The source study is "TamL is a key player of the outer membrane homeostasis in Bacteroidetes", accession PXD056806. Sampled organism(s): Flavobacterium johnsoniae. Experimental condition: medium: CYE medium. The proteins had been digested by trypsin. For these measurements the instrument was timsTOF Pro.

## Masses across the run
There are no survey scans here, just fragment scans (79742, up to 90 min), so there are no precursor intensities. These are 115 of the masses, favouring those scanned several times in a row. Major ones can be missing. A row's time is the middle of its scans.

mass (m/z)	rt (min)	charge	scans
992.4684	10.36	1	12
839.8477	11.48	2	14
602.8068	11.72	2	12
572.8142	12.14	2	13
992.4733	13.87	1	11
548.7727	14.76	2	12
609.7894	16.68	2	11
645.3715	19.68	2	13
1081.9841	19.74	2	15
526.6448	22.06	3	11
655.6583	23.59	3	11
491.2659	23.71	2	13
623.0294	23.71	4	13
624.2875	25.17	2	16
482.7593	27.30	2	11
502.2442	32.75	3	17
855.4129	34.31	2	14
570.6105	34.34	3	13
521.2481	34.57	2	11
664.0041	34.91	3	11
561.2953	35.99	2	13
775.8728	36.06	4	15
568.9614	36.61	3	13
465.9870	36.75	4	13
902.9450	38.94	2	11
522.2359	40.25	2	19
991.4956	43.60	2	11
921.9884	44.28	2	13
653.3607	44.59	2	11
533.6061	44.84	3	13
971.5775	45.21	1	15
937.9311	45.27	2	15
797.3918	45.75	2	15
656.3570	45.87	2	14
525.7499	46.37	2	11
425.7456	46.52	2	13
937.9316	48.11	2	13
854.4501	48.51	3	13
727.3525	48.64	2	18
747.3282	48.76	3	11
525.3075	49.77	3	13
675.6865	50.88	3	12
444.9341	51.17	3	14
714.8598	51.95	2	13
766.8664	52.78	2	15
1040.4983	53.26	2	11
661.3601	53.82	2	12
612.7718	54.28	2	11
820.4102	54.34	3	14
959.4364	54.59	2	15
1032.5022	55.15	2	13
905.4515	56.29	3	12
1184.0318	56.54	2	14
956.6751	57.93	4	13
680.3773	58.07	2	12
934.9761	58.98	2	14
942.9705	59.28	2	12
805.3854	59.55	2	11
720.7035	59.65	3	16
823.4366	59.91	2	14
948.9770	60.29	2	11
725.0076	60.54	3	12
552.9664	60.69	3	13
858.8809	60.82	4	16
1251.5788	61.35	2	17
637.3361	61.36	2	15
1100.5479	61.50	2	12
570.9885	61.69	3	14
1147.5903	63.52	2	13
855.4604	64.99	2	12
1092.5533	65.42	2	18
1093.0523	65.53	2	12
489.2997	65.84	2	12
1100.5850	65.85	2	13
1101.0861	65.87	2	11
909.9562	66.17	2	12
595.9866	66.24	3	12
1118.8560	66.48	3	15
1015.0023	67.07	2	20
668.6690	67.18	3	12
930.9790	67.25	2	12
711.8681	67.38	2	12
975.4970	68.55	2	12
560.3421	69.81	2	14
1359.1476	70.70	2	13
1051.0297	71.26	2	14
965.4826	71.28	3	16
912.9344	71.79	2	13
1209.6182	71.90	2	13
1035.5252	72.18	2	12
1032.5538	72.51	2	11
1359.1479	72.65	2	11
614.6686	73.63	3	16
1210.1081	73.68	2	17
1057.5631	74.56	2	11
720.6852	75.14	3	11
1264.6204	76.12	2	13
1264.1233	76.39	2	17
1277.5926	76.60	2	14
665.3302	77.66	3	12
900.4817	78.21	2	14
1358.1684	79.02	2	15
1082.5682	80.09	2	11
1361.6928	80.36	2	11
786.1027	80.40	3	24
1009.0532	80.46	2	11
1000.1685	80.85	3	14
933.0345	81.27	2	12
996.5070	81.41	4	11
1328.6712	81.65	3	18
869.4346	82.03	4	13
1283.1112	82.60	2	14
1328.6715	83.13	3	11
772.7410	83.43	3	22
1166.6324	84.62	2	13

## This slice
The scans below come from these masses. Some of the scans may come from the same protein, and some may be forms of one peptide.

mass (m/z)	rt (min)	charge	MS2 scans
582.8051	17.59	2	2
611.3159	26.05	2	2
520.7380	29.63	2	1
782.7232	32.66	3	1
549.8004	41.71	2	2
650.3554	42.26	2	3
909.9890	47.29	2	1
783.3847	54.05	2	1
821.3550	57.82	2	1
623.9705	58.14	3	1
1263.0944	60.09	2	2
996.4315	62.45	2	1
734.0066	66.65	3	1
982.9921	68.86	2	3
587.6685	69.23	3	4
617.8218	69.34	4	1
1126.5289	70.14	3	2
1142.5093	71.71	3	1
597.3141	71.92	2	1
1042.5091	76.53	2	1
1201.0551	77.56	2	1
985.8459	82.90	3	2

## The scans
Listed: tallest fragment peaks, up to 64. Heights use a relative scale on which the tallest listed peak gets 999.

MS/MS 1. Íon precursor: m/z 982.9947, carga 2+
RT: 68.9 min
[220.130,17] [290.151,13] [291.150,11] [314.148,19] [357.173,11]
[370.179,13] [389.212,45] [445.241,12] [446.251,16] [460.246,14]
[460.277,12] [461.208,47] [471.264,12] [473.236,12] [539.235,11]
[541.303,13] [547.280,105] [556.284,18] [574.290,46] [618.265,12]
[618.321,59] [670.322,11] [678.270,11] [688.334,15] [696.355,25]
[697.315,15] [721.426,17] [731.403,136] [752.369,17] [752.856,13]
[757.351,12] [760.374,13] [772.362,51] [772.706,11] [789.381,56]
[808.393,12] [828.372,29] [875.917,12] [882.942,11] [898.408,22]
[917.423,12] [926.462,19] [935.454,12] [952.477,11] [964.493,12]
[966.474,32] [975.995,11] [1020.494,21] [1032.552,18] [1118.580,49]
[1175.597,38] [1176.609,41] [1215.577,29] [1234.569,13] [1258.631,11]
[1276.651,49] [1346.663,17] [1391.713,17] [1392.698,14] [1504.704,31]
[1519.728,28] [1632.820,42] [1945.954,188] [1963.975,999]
Identified fragments: 290.15 (y2), 389.21 (y3), 460.25 (y4), 547.28 (y5), 618.32 (y6), 731.40 (y7), 1118.58 (y11), 1175.60 (y12), 1276.65 (y13), 1519.73 (y15), 760.37 (y15²⁺), 1632.82 (y16), 445.24 (b4), 574.29 (b5), 688.33 (b6), 789.38 (b7), 1346.66 (b13), 1504.70 (b15), 1258.63 (y13-H2O), 808.39 (y16-NH3²⁺), 917.42 (y18-NH3²⁺), 314.15 (b3-H2O), 556.28 (b5-H2O), 670.32 (b6-H2O), 772.36 (b7-NH3), 1215.58 (b12-H2O), 1963.98 (precursor), 461.21 (SMLE internal), 1176.61 (y12 iso1)
Interpretation: LSMLENTGSSNVLASAVDR as its M+1 isotope (confidence 90%)
From: SusC-like TonB-dependent receptor (Fjoh_1213, A5FKM4)

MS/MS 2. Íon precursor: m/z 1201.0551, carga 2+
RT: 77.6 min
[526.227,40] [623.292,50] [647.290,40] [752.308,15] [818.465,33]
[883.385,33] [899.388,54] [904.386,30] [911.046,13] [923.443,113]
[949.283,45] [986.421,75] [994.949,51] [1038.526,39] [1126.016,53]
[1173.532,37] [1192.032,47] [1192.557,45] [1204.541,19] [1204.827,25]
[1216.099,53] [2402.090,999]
Identified fragments: 647.29 (y5), 923.44 (y7), 994.95 (y16²⁺), 526.23 (b4), 623.29 (b5), 899.39 (b7), 986.42 (b8), 1192.03 (precursor-NH3²⁺)
Interpretation: FTYNPEFSSQYLYLGNWDR as its M+1 isotope (confidence 90%)
From: CarboxypepD_reg-like domain-containing protein (Fjoh_4789, A5FAH9)

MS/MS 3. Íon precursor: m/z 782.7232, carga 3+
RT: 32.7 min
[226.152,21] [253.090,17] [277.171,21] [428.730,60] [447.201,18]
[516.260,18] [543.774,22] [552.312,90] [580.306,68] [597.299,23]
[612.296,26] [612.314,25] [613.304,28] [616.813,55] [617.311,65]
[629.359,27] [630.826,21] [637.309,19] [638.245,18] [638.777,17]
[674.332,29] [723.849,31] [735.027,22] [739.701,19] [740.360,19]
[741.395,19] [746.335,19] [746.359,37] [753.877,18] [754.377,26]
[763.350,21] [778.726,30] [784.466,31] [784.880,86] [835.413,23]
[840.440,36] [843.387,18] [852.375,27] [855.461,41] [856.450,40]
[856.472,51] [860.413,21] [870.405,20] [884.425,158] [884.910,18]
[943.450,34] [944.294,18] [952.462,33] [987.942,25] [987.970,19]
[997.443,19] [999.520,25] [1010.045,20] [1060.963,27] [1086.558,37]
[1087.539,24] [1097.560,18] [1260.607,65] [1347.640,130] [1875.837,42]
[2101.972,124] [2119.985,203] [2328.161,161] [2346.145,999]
Identified fragments: 629.36 (y6), 855.46 (y8), 999.52 (y10), 1086.56 (y11), 543.77 (y11²⁺), 612.30 (y12²⁺), 753.88 (y14²⁺), 835.41 (y15²⁺), 952.46 (y17²⁺), 2119.99 (y19), 580.31 (b5), 840.44 (b7), 1260.61 (b10), 1347.64 (b11), 674.33 (b11²⁺), 746.36 (b13²⁺), 987.94 (b18²⁺), 943.45 (y17-H2O²⁺), 2101.97 (y19-H2O), 552.31 (a5), 754.38 (y14²⁺ iso1)
Interpretation: IITDHPYPWHSGSPEAGEKPK (confidence 99%)
From: DEAD-box ATP-dependent RNA helicase RhpA (Fjoh_4573, A5FB52)

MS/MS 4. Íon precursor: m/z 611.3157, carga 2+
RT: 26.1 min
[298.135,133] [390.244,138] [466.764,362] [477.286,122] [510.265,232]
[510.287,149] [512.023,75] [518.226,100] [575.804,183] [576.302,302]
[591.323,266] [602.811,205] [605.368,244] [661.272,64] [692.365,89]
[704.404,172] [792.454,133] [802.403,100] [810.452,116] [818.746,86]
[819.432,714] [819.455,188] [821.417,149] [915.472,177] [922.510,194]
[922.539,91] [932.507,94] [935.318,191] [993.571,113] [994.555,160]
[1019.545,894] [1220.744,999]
Identified fragments: 390.24 (y3), 477.29 (y4), 591.32 (y5), 704.40 (y6), 819.43 (y7), 932.51 (y8), 466.76 (y8²⁺), 1019.55 (y9), 510.29 (y9²⁺), 575.80 (y10²⁺), 518.23 (b5), 802.40 (y7-NH3), 915.47 (y8-NH3), 602.81 (precursor-NH3²⁺)
Interpretation: AMSIDINSSKR (confidence 99%)
From: Protein involved in gliding motility SprA (SAMN05444388_101261, A0A1M5G5I4)

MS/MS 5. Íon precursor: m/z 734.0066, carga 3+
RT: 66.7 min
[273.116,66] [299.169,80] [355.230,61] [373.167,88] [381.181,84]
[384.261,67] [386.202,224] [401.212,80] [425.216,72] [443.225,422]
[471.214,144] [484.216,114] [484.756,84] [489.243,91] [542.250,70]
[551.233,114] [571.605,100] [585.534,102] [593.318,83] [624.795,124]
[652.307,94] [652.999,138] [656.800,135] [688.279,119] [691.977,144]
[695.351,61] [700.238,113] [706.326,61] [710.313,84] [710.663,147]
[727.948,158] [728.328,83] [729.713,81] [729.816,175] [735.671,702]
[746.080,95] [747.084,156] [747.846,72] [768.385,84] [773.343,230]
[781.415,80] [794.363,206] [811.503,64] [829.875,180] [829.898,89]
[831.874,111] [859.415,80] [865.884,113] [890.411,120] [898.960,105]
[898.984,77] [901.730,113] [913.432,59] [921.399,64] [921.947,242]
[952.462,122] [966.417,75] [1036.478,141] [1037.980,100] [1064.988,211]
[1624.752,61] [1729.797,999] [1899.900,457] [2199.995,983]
Identified fragments: 593.32 (y4), 966.42 (y7), 729.82 (y11²⁺), 773.34 (y12²⁺), 829.88 (y13²⁺), 1729.80 (y14), 921.95 (y15²⁺), 1899.90 (y16), 1036.48 (y18²⁺), 1064.99 (y19²⁺), 471.21 (b6), 542.25 (b7), 913.43 (y15-NH3²⁺), 443.23 (a6), 728.33 (precursor-NH3³⁺), 2200.00 (precursor), 299.17 (GGIA internal)
Interpretation: AGN[+0.9840]GGIAISFC[+57.0215]GKDEEPYWK (confidence 95%)
From: DEAD-box ATP-dependent RNA helicase RhpA (Fjoh_4573, A5FB52)

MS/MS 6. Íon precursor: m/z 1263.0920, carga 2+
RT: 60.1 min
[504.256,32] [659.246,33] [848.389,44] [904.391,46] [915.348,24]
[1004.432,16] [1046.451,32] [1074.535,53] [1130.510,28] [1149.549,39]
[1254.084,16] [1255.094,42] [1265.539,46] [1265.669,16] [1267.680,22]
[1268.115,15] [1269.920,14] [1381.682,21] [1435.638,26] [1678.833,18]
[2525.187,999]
Identified fragments: 504.26 (y4), 848.39 (y7), 1074.54 (y9), 1381.68 (y12), 915.35 (b9-NH3), 1254.08 (precursor-H2O²⁺), 2525.19 (precursor)
Interpretation: NNSTSDGQQIVSGYIIDTQTNNR (confidence 60%) / anything else (confidence 40%)
From: CarboxypepD_reg-like domain-containing protein (Fjoh_4789, A5FAH9), if the peptide is right

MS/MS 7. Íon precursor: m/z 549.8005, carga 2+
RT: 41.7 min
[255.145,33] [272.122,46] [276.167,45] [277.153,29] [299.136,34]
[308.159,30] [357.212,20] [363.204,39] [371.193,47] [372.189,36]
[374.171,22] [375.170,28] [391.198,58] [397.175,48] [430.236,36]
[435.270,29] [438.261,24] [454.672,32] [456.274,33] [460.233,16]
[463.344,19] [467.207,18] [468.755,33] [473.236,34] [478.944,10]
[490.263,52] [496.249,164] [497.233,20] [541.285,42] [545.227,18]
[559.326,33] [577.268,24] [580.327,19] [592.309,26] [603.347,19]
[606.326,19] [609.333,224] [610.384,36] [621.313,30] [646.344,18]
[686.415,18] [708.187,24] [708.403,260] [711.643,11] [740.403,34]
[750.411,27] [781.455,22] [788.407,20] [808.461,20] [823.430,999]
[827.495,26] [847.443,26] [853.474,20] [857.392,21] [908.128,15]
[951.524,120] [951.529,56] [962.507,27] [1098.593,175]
Identified fragments: 496.25 (y4), 609.33 (y5), 708.40 (y6), 823.43 (y7), 951.52 (y8), 276.17 (b2), 391.20 (b3), 490.26 (b4), 603.35 (b5), 750.41 (b6), 592.31 (y5-NH3), 374.17 (b3-NH3), 473.24 (b4-NH3), 363.20 (a3), 541.29 (precursor-NH3²⁺), 1098.59 (precursor)
Interpretation: FKDVIFSSR (confidence 99%)
From: Protein involved in gliding motility SprA (SAMN05444388_101261, A0A1M5G5I4)

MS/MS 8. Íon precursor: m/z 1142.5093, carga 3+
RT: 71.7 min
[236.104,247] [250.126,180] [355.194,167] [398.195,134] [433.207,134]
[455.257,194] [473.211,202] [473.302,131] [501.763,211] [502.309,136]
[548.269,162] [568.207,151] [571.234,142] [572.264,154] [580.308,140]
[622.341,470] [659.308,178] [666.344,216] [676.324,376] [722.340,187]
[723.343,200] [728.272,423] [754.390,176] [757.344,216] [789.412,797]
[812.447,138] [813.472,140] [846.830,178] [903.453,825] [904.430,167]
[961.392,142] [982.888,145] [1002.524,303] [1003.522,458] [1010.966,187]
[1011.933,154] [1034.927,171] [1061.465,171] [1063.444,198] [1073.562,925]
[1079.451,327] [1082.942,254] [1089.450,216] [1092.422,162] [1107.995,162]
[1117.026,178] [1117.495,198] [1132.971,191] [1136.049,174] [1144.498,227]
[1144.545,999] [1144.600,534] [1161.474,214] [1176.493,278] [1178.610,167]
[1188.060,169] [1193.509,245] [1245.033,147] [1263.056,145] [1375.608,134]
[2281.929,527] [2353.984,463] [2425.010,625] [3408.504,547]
Identified fragments: 548.27 (y5), 676.32 (y6), 789.41 (y7), 903.45 (y8), 1002.52 (y9), 501.76 (y9²⁺), 1073.56 (y10), 1144.60 (y11), 622.34 (y12²⁺), 1010.97 (y19²⁺), 1117.03 (y21²⁺), 722.34 (b7), 1079.45 (b10), 1193.51 (b11), 2281.93 (b21), 659.31 (y6-NH3), 1108.00 (y21-H2O²⁺), 1061.47 (b10-H2O), 1176.49 (b11-NH3), 433.21 (GVEF internal)
Interpretation: YTGTLDANDQNPDDDGVEFDVAAVNIQENGTK (confidence 90%)
From: Protein involved in gliding motility SprA (SAMN05444388_101261, A0A1M5G5I4)

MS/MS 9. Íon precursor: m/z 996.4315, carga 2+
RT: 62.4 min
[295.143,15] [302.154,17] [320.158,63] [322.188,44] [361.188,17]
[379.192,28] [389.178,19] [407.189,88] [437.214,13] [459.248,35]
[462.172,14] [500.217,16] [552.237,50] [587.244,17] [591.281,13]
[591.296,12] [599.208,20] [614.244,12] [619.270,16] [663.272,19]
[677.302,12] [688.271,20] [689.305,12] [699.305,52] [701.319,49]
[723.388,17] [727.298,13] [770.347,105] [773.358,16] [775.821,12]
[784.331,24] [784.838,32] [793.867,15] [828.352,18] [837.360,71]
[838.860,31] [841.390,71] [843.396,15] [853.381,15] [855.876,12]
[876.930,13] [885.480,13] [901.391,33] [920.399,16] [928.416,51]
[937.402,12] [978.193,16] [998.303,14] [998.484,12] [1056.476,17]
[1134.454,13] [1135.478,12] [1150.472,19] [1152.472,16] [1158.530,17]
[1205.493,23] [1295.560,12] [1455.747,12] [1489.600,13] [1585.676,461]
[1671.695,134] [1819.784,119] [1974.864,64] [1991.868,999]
Identified fragments: 322.19 (y2), 437.21 (y3), 552.24 (y4), 699.31 (y5), 770.35 (y6), 841.39 (y7), 928.42 (y8), 1056.48 (y9), 1585.68 (y14), 1819.78 (y16), 320.16 (b3), 407.19 (b4), 591.28 (b6), 784.33 (y14-H2O²⁺), 784.84 (y14-NH3²⁺), 828.35 (y15-NH3²⁺), 901.39 (y16-H2O²⁺), 937.40 (y17-NH3²⁺), 302.15 (b3-H2O), 389.18 (b4-H2O), 1134.45 (b11-NH3), 1205.49 (b12-NH3), 1991.87 (precursor)
Interpretation: TAFSPSDETQSAAFDDFR (confidence 99%)
From: Protein involved in gliding motility SprA (SAMN05444388_101261, A0A1M5G5I4)

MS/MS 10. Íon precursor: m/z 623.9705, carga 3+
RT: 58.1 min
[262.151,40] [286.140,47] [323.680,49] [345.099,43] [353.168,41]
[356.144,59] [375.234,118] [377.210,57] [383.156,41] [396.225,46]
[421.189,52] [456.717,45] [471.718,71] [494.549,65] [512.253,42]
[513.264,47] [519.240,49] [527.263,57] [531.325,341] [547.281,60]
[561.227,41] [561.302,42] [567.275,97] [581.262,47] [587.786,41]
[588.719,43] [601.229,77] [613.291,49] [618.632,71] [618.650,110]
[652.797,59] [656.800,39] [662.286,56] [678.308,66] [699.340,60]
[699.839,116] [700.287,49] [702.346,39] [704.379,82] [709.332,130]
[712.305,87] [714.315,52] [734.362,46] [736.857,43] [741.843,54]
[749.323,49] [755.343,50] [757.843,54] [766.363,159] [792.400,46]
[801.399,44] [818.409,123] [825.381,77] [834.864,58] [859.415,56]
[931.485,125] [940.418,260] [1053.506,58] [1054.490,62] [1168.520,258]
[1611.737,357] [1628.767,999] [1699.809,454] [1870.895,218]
Identified fragments: 678.31 (y6), 652.80 (y11²⁺), 709.33 (y12²⁺), 766.36 (y13²⁺), 1628.77 (y14), 1699.81 (y15), 567.28 (y15³⁺), 757.84 (y13-NH3²⁺), 1611.74 (y14-NH3), 702.35 (b13-NH3²⁺), 396.23 (LAPN internal)
Interpretation: GLAPNIDNFHLNNTSDK (confidence 90%)
From: Carbamoyltransferase (Fjoh_3910, A5FCZ2)

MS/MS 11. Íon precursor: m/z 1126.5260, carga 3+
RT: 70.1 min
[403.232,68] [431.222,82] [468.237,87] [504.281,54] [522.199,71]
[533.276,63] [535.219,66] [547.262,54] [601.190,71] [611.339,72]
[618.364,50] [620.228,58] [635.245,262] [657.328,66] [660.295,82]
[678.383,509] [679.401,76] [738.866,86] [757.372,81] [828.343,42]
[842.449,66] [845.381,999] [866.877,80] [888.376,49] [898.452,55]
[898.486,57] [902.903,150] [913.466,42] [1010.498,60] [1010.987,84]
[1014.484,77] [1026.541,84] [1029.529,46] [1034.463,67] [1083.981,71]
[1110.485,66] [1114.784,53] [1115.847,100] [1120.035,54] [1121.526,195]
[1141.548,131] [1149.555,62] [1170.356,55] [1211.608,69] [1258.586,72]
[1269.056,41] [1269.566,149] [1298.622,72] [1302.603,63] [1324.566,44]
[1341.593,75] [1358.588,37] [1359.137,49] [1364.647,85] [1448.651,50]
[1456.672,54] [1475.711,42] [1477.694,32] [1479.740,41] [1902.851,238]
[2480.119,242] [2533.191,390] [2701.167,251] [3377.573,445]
Identified fragments: 678.38 (y6), 1026.54 (y9), 1211.61 (y11), 1475.71 (y13), 1010.50 (y18²⁺), 2533.19 (y23), 635.25 (b6), 845.38 (b8), 1358.59 (b13), 1902.85 (b18), 2480.12 (b23), 1258.59 (y23-NH3²⁺), 1477.69 (y27-NH3²⁺), 828.34 (b8-NH3), 3377.57 (precursor)
Interpretation: YGDANNPIPAETDPNYAVYTANQGYPIGYTK (confidence 90%)
From: Protein involved in gliding motility SprA (SAMN05444388_101261, A0A1M5G5I4)

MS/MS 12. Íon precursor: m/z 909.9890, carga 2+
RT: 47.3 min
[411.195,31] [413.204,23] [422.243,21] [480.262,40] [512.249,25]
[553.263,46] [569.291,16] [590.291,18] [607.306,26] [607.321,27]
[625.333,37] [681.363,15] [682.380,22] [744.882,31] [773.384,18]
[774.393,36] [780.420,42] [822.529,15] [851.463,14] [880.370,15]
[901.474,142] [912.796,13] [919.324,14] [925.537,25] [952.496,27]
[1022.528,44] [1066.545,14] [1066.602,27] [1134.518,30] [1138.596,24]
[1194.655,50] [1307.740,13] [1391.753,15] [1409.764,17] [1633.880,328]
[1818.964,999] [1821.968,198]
Identified fragments: 553.26 (y4), 681.36 (y5), 780.42 (y6), 851.46 (y7), 952.50 (y8), 1194.66 (y10), 1307.74 (y11), 1633.88 (y14), 411.20 (b4), 512.25 (b5), 625.33 (b6), 1138.60 (b11), 1391.75 (y12-NH3), 607.32 (b6-H2O), 1022.53 (b10-NH3), 901.47 (precursor-NH3²⁺), 1818.96 (precursor), 569.29 (PQTIE internal), 682.38 (PQTIEL internal)
Interpretation: NAPQTIELTAVKENYK (confidence 99%)
From: CarboxypepD_reg-like domain-containing protein (Fjoh_4789, A5FAH9)

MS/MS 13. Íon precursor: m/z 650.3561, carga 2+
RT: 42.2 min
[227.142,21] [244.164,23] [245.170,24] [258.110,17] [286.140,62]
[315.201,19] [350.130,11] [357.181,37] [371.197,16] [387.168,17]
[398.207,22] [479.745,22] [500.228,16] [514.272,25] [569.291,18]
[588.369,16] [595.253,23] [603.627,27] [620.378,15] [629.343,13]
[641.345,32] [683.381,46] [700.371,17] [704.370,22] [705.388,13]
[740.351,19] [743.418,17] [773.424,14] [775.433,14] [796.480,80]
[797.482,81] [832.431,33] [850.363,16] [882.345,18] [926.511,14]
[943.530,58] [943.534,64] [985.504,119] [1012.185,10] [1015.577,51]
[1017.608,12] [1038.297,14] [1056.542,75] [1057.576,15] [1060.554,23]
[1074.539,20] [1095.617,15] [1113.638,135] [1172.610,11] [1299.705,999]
Identified fragments: 244.16 (y2), 315.20 (y3), 683.38 (y6), 943.53 (y8), 1113.64 (y10), 286.14 (b3), 773.42 (b7), 985.50 (b9), 1056.54 (b10), 227.14 (y2-NH3), 926.51 (y8-NH3), 1095.62 (y10-H2O), 641.35 (precursor-H2O²⁺), 1299.71 (precursor)
Interpretation: GEVAFLRPDAPK (confidence 99%)
From: Protein involved in gliding motility SprA (SAMN05444388_101261, A0A1M5G5I4)

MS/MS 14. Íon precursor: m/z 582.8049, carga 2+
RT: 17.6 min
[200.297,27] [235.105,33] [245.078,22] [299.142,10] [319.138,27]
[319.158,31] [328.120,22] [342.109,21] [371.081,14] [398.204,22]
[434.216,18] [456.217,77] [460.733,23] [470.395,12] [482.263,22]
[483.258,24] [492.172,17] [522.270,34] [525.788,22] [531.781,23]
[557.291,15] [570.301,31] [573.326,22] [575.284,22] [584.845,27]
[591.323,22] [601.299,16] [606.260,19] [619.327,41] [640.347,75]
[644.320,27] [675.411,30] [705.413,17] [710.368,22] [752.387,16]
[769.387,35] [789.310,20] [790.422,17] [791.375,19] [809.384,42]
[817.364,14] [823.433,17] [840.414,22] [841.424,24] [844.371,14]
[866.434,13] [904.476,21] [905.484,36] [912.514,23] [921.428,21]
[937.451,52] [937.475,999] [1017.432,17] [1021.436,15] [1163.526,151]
Identified fragments: 319.16 (y3), 456.22 (y4), 640.35 (y6), 769.39 (y7), 840.41 (y8), 937.48 (y9), 525.79 (y10²⁺), 460.73 (y9-NH3²⁺), 482.26 (PAEAI internal), 841.42 (y8 iso1)
Interpretation: NIPAEAIHGDK (confidence 99%)
From: DEAD-box ATP-dependent RNA helicase RhpA (Fjoh_4573, A5FB52)

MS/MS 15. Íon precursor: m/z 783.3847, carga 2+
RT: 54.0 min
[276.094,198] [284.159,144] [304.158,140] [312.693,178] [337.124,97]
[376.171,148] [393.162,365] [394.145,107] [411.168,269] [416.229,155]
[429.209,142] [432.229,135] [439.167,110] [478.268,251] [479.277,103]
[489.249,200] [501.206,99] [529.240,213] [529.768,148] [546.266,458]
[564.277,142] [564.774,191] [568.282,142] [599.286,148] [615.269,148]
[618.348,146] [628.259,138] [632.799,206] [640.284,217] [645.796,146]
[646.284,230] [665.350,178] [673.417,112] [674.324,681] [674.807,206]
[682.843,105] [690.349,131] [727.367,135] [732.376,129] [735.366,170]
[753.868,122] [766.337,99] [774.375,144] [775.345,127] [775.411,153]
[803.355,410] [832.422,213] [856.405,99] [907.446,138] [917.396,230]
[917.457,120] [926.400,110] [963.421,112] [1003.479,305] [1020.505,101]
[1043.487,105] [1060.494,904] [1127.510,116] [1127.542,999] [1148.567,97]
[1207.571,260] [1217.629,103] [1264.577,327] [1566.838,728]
Identified fragments: 304.16 (y2), 489.25 (y4), 546.27 (y5), 674.32 (y6), 803.36 (y7), 1003.48 (y9), 1060.49 (y10), 1207.57 (y11), 1264.58 (y12), 632.80 (y12²⁺), 1020.51 (b10), 1148.57 (b12), 529.24 (y5-NH3), 1043.49 (y10-NH3), 284.16 (b3-H2O), 774.38 (precursor-H2O²⁺)
Interpretation: STIGFGSLEQGANER (confidence 99%)
From: Protein involved in gliding motility SprA (SAMN05444388_101261, A0A1M5G5I4)

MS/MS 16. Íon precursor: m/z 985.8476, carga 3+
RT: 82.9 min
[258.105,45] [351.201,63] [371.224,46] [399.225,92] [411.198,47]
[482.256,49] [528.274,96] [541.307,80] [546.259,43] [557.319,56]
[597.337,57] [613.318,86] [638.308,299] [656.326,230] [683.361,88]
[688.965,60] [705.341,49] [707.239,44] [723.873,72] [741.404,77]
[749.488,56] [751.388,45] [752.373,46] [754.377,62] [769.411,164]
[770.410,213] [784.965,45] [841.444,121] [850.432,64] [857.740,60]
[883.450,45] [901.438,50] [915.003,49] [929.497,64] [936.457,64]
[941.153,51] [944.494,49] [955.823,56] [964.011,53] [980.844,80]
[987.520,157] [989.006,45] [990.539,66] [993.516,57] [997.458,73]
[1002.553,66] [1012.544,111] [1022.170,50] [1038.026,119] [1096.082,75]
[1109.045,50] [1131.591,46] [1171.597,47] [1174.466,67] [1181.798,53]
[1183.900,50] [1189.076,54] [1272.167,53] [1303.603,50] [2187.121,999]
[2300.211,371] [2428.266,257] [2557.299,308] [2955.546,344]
Identified fragments: 613.32 (y10²⁺), 964.01 (y16²⁺), 2187.12 (y18), 2300.21 (y19), 2428.27 (y20), 2557.30 (y21), 399.23 (b4), 528.27 (b5), 656.33 (b6), 769.41 (b7), 883.45 (y7-H2O), 638.31 (b6-H2O), 751.39 (b7-H2O), 752.37 (b7-NH3), 2955.55 (precursor)
Interpretation: GIDIEQLPYVINFDLPNIPETYVHR (confidence 90%)
From: DEAD-box ATP-dependent RNA helicase RhpA (Fjoh_4573, A5FB52)

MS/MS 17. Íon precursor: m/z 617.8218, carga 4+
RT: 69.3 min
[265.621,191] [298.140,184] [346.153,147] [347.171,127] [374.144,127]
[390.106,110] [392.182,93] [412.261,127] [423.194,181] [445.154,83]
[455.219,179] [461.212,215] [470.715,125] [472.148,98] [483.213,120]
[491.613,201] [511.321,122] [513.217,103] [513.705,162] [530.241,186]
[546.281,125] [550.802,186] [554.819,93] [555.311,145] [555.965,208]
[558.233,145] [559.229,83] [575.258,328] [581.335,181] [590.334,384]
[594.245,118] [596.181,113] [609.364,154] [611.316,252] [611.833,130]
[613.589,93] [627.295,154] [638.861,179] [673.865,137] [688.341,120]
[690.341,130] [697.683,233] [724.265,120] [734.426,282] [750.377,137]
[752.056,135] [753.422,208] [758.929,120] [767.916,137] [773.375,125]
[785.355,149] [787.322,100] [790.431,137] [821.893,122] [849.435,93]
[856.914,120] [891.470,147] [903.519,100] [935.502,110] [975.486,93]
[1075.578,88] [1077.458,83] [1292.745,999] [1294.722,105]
Identified fragments: 734.43 (y6), 554.82 (y9²⁺), 590.33 (y10²⁺), 1292.75 (y11), 753.42 (y13²⁺), 555.97 (y14³⁺), 347.17 (b3), 461.21 (b4), 575.26 (b5), 688.34 (b6), 1077.46 (b9), 581.34 (y10-H2O²⁺), 558.23 (b5-NH3), 785.36 (b7-H2O), 390.11 (DC[+57.0215]N internal)
Interpretation: AFQNNIDC[+57.0215]NVIALNFHHTLVK (confidence 99%)
From: Carbamoyltransferase (Fjoh_3910, A5FCZ2)

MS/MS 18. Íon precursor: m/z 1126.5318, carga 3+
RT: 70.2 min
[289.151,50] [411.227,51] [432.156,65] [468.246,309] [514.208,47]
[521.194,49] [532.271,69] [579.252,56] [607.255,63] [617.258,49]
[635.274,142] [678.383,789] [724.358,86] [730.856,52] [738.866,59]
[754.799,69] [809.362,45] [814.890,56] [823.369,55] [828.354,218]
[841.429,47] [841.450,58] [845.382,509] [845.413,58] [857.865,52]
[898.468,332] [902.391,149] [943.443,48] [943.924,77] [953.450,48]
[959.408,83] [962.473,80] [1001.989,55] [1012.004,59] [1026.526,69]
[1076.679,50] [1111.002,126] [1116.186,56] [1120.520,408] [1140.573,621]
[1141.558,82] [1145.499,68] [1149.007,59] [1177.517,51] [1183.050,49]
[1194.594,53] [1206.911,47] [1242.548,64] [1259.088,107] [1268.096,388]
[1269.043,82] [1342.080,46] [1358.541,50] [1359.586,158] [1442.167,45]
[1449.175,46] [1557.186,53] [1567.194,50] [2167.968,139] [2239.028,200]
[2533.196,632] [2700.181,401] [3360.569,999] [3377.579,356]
Same precursor as scan 11 and at about the same time. Recurring here: that scan's b8, y6, y9 and y23.
Identified fragments: 411.23 (y3), 468.25 (y4), 678.38 (y6), 841.45 (y7), 898.47 (y8), 1026.53 (y9), 1140.57 (y10), 1183.05 (y21²⁺), 2533.20 (y23), 521.19 (b5), 845.38 (b8), 2700.18 (b25), 1194.59 (y11-NH3), 953.45 (y17-NH3²⁺), 1001.99 (y18-NH3²⁺), 828.35 (b8-NH3), 1120.52 (precursor-H2O³⁺), 3377.58 (precursor)
Interpretation: YGDANNPIPAETDPNYAVYTANQGYPIGYTK (confidence 90%)
From: Protein involved in gliding motility SprA (SAMN05444388_101261, A0A1M5G5I4)

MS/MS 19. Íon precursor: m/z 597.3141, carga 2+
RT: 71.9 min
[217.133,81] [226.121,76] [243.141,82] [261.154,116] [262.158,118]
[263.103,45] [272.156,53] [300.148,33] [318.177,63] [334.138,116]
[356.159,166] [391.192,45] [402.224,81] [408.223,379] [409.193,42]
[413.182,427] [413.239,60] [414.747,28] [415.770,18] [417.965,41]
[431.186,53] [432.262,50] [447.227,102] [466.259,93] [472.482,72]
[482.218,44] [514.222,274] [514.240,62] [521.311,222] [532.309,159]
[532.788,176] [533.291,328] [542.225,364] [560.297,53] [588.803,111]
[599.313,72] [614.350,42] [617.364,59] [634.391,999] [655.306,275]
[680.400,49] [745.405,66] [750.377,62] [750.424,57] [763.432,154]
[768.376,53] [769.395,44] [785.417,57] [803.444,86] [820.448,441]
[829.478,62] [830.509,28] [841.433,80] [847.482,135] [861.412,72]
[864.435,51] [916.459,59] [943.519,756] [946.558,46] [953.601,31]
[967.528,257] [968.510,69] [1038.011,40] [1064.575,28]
Identified fragments: 261.15 (y2), 408.22 (y3), 521.31 (y4), 634.39 (y5), 763.43 (y6), 820.45 (y7), 967.53 (y8), 1064.58 (y9), 532.79 (y9²⁺), 431.19 (b4), 391.19 (y3-NH3), 617.36 (y5-NH3), 803.44 (y7-NH3), 402.22 (y7-NH3²⁺), 356.16 (b3-H2O), 413.18 (b4-H2O), 542.23 (b5-H2O), 655.31 (b6-H2O), 588.80 (precursor-NH3²⁺), 334.14 (FGE internal), 413.24 (GELI internal)
Interpretation: EPFGELIFNK (confidence 99%)
From: Protein involved in gliding motility SprA (SAMN05444388_101261, A0A1M5G5I4)

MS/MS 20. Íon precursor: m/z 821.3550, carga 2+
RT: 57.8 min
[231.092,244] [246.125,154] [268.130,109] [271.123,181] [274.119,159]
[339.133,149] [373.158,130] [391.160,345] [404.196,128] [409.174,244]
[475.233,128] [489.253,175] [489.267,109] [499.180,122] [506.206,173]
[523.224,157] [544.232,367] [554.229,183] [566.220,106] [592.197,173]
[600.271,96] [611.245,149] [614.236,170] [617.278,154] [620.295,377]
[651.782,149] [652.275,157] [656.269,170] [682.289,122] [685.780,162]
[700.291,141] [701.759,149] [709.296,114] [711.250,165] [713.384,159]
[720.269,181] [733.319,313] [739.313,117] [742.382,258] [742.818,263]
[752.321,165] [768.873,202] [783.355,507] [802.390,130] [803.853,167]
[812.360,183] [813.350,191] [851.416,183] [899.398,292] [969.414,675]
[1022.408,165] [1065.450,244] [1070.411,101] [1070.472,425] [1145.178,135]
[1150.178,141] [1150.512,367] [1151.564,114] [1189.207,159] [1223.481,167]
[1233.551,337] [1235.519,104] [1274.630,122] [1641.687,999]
Identified fragments: 489.25 (y3), 620.30 (y4), 783.36 (y5), 969.41 (y7), 1070.47 (y8), 1233.55 (y9), 617.28 (y9²⁺), 409.17 (b4), 1022.41 (b9), 651.78 (y10-H2O²⁺), 652.28 (y10-NH3²⁺), 733.32 (y11-H2O²⁺), 391.16 (b4-H2O), 554.23 (b5-H2O), 812.36 (precursor-H2O²⁺), 1641.69 (precursor)
Interpretation: ASYSYTADYMWQR (confidence 99%)
From: Protein involved in gliding motility SprA (SAMN05444388_101261, A0A1M5G5I4)

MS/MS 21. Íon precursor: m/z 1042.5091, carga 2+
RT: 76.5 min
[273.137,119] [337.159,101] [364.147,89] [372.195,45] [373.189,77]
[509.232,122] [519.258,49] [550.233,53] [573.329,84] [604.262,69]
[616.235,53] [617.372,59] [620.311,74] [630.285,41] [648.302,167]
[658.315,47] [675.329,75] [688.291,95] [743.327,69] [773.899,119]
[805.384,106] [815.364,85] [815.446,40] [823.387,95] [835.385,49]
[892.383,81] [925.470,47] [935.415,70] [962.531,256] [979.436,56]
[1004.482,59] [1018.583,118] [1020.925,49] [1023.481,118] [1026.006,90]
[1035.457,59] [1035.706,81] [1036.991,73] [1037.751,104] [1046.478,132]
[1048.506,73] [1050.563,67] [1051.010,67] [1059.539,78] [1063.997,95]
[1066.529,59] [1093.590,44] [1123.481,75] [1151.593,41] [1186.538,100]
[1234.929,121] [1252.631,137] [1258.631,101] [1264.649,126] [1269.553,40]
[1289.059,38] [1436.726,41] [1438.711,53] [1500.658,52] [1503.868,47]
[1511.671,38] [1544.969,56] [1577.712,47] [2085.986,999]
Identified fragments: 573.33 (y5), 962.53 (y8), 1093.59 (y9), 1436.73 (y13), 372.20 (b4), 519.26 (b5), 648.30 (b6), 1269.55 (b12), 1511.67 (b14), 630.29 (b6-H2O), 688.29 (b7-NH3), 815.36 (b8-H2O)
Interpretation: GNISFEGQTGMFLENLAQK (confidence 90%)
From: Carbamoyltransferase (Fjoh_3910, A5FCZ2)

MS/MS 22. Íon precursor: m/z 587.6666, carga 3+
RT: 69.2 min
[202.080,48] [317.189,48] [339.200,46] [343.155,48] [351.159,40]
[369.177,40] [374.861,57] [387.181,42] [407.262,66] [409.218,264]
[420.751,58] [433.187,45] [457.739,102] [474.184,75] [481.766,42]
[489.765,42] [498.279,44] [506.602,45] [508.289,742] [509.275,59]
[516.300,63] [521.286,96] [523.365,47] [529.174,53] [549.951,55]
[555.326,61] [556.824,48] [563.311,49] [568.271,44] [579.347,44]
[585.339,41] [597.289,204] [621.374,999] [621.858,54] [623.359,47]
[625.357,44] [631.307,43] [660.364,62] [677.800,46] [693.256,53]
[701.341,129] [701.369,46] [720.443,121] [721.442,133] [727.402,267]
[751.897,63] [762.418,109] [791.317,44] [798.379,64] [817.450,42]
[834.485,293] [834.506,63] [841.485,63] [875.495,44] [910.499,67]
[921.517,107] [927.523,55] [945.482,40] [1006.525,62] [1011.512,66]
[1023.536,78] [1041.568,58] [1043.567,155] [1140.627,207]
Identified fragments: 409.22 (y3), 508.29 (y4), 621.37 (y5), 720.44 (y6), 834.49 (y7), 921.52 (y8), 727.40 (b6), 420.75 (b7²⁺), 927.52 (b8), 1041.57 (b9), 521.29 (b9²⁺), 1140.63 (b10), 817.45 (y7-NH3), 910.50 (b8-NH3)
Interpretation: LIKEENLSNVLVFSR (confidence 99%)
From: DEAD-box ATP-dependent RNA helicase RhpA (Fjoh_4573, A5FB52)

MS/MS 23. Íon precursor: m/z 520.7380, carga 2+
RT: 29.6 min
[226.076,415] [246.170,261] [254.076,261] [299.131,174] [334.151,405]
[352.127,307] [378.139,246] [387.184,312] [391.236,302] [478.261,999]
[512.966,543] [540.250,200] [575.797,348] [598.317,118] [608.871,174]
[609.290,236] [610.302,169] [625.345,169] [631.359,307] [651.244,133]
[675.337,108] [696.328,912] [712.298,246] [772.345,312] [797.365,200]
Identified fragments: 391.24 (y3), 478.26 (y4), 696.33 (y6)
Interpretation: ENTSMSPFK (confidence 90%)
From: Carbamoyltransferase (Fjoh_3910, A5FCZ2)

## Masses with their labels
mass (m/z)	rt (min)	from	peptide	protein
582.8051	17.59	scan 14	NIPAEAIHGDK	DEAD-box ATP-dependent RNA helicase RhpA (A5FB52)
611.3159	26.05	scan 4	AMSIDINSSKR	Protein involved in gliding motility SprA (A0A1M5G5I4)
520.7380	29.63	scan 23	ENTSMSPFK	Carbamoyltransferase (A5FCZ2)
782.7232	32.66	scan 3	IITDHPYPWHSGSPEAGEKPK	DEAD-box ATP-dependent RNA helicase RhpA (A5FB52)
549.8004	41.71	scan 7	FKDVIFSSR	Protein involved in gliding motility SprA (A0A1M5G5I4)
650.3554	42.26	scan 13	GEVAFLRPDAPK	Protein involved in gliding motility SprA (A0A1M5G5I4)
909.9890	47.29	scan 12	NAPQTIELTAVKENYK	CarboxypepD_reg-like domain-containing protein (A5FAH9)
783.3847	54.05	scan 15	STIGFGSLEQGANER	Protein involved in gliding motility SprA (A0A1M5G5I4)
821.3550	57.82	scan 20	ASYSYTADYMWQR	Protein involved in gliding motility SprA (A0A1M5G5I4)
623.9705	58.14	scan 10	GLAPNIDNFHLNNTSDK	Carbamoyltransferase (A5FCZ2)
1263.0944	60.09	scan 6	NNSTSDGQQIVSGYIIDTQTNNR (uncertain)	CarboxypepD_reg-like domain-containing protein (A5FAH9), if the peptide is right
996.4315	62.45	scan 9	TAFSPSDETQSAAFDDFR	Protein involved in gliding motility SprA (A0A1M5G5I4)
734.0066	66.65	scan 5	AGN[+0.9840]GGIAISFC[+57.0215]GKDEEPYWK	DEAD-box ATP-dependent RNA helicase RhpA (A5FB52)
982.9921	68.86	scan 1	LSMLENTGSSNVLASAVDR as its M+1 isotope	SusC-like TonB-dependent receptor (A5FKM4)
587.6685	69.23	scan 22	LIKEENLSNVLVFSR	DEAD-box ATP-dependent RNA helicase RhpA (A5FB52)
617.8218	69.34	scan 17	AFQNNIDC[+57.0215]NVIALNFHHTLVK	Carbamoyltransferase (A5FCZ2)
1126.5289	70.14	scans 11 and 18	YGDANNPIPAETDPNYAVYTANQGYPIGYTK	Protein involved in gliding motility SprA (A0A1M5G5I4)
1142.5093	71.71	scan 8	YTGTLDANDQNPDDDGVEFDVAAVNIQENGTK	Protein involved in gliding motility SprA (A0A1M5G5I4)
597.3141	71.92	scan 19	EPFGELIFNK	Protein involved in gliding motility SprA (A0A1M5G5I4)
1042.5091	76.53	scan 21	GNISFEGQTGMFLENLAQK	Carbamoyltransferase (A5FCZ2)
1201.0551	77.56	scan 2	FTYNPEFSSQYLYLGNWDR as its M+1 isotope	CarboxypepD_reg-like domain-containing protein (A5FAH9)
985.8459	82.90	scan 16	GIDIEQLPYVINFDLPNIPETYVHR	DEAD-box ATP-dependent RNA helicase RhpA (A5FB52)

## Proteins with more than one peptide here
- Scans 2 and 12: 2 peptides of CarboxypepD_reg-like domain-containing protein (Fjoh_4789, A5FAH9). These scans cover residues 168-183 and 492-510 of its 587 residues. Scan 6 may belong here too.
- Scans 3, 5, 14, 16 and 22: 5 peptides of DEAD-box ATP-dependent RNA helicase RhpA (Fjoh_4573, A5FB52). These scans cover residues 239-253, 269-279, 308-332, 339-358 and 370-390 of its 415 residues.
- Scans 4, 7, 8, 9, 11, 13, 15, 18, 19 and 20: 9 peptides of Protein involved in gliding motility SprA (SAMN05444388_101261, A0A1M5G5I4). These scans cover residues 623-632, 835-846, 1267-1298, 1437-1447, 1542-1556, 1842-1854, 2074-2091, 2115-2145 and 2300-2308 of its 2403 residues.
- Scans 10, 17, 21 and 23: 4 peptides of Carbamoyltransferase (Fjoh_3910, A5FCZ2). These scans cover residues 149-157, 391-407, 618-636 and 670-690 of its 756 residues.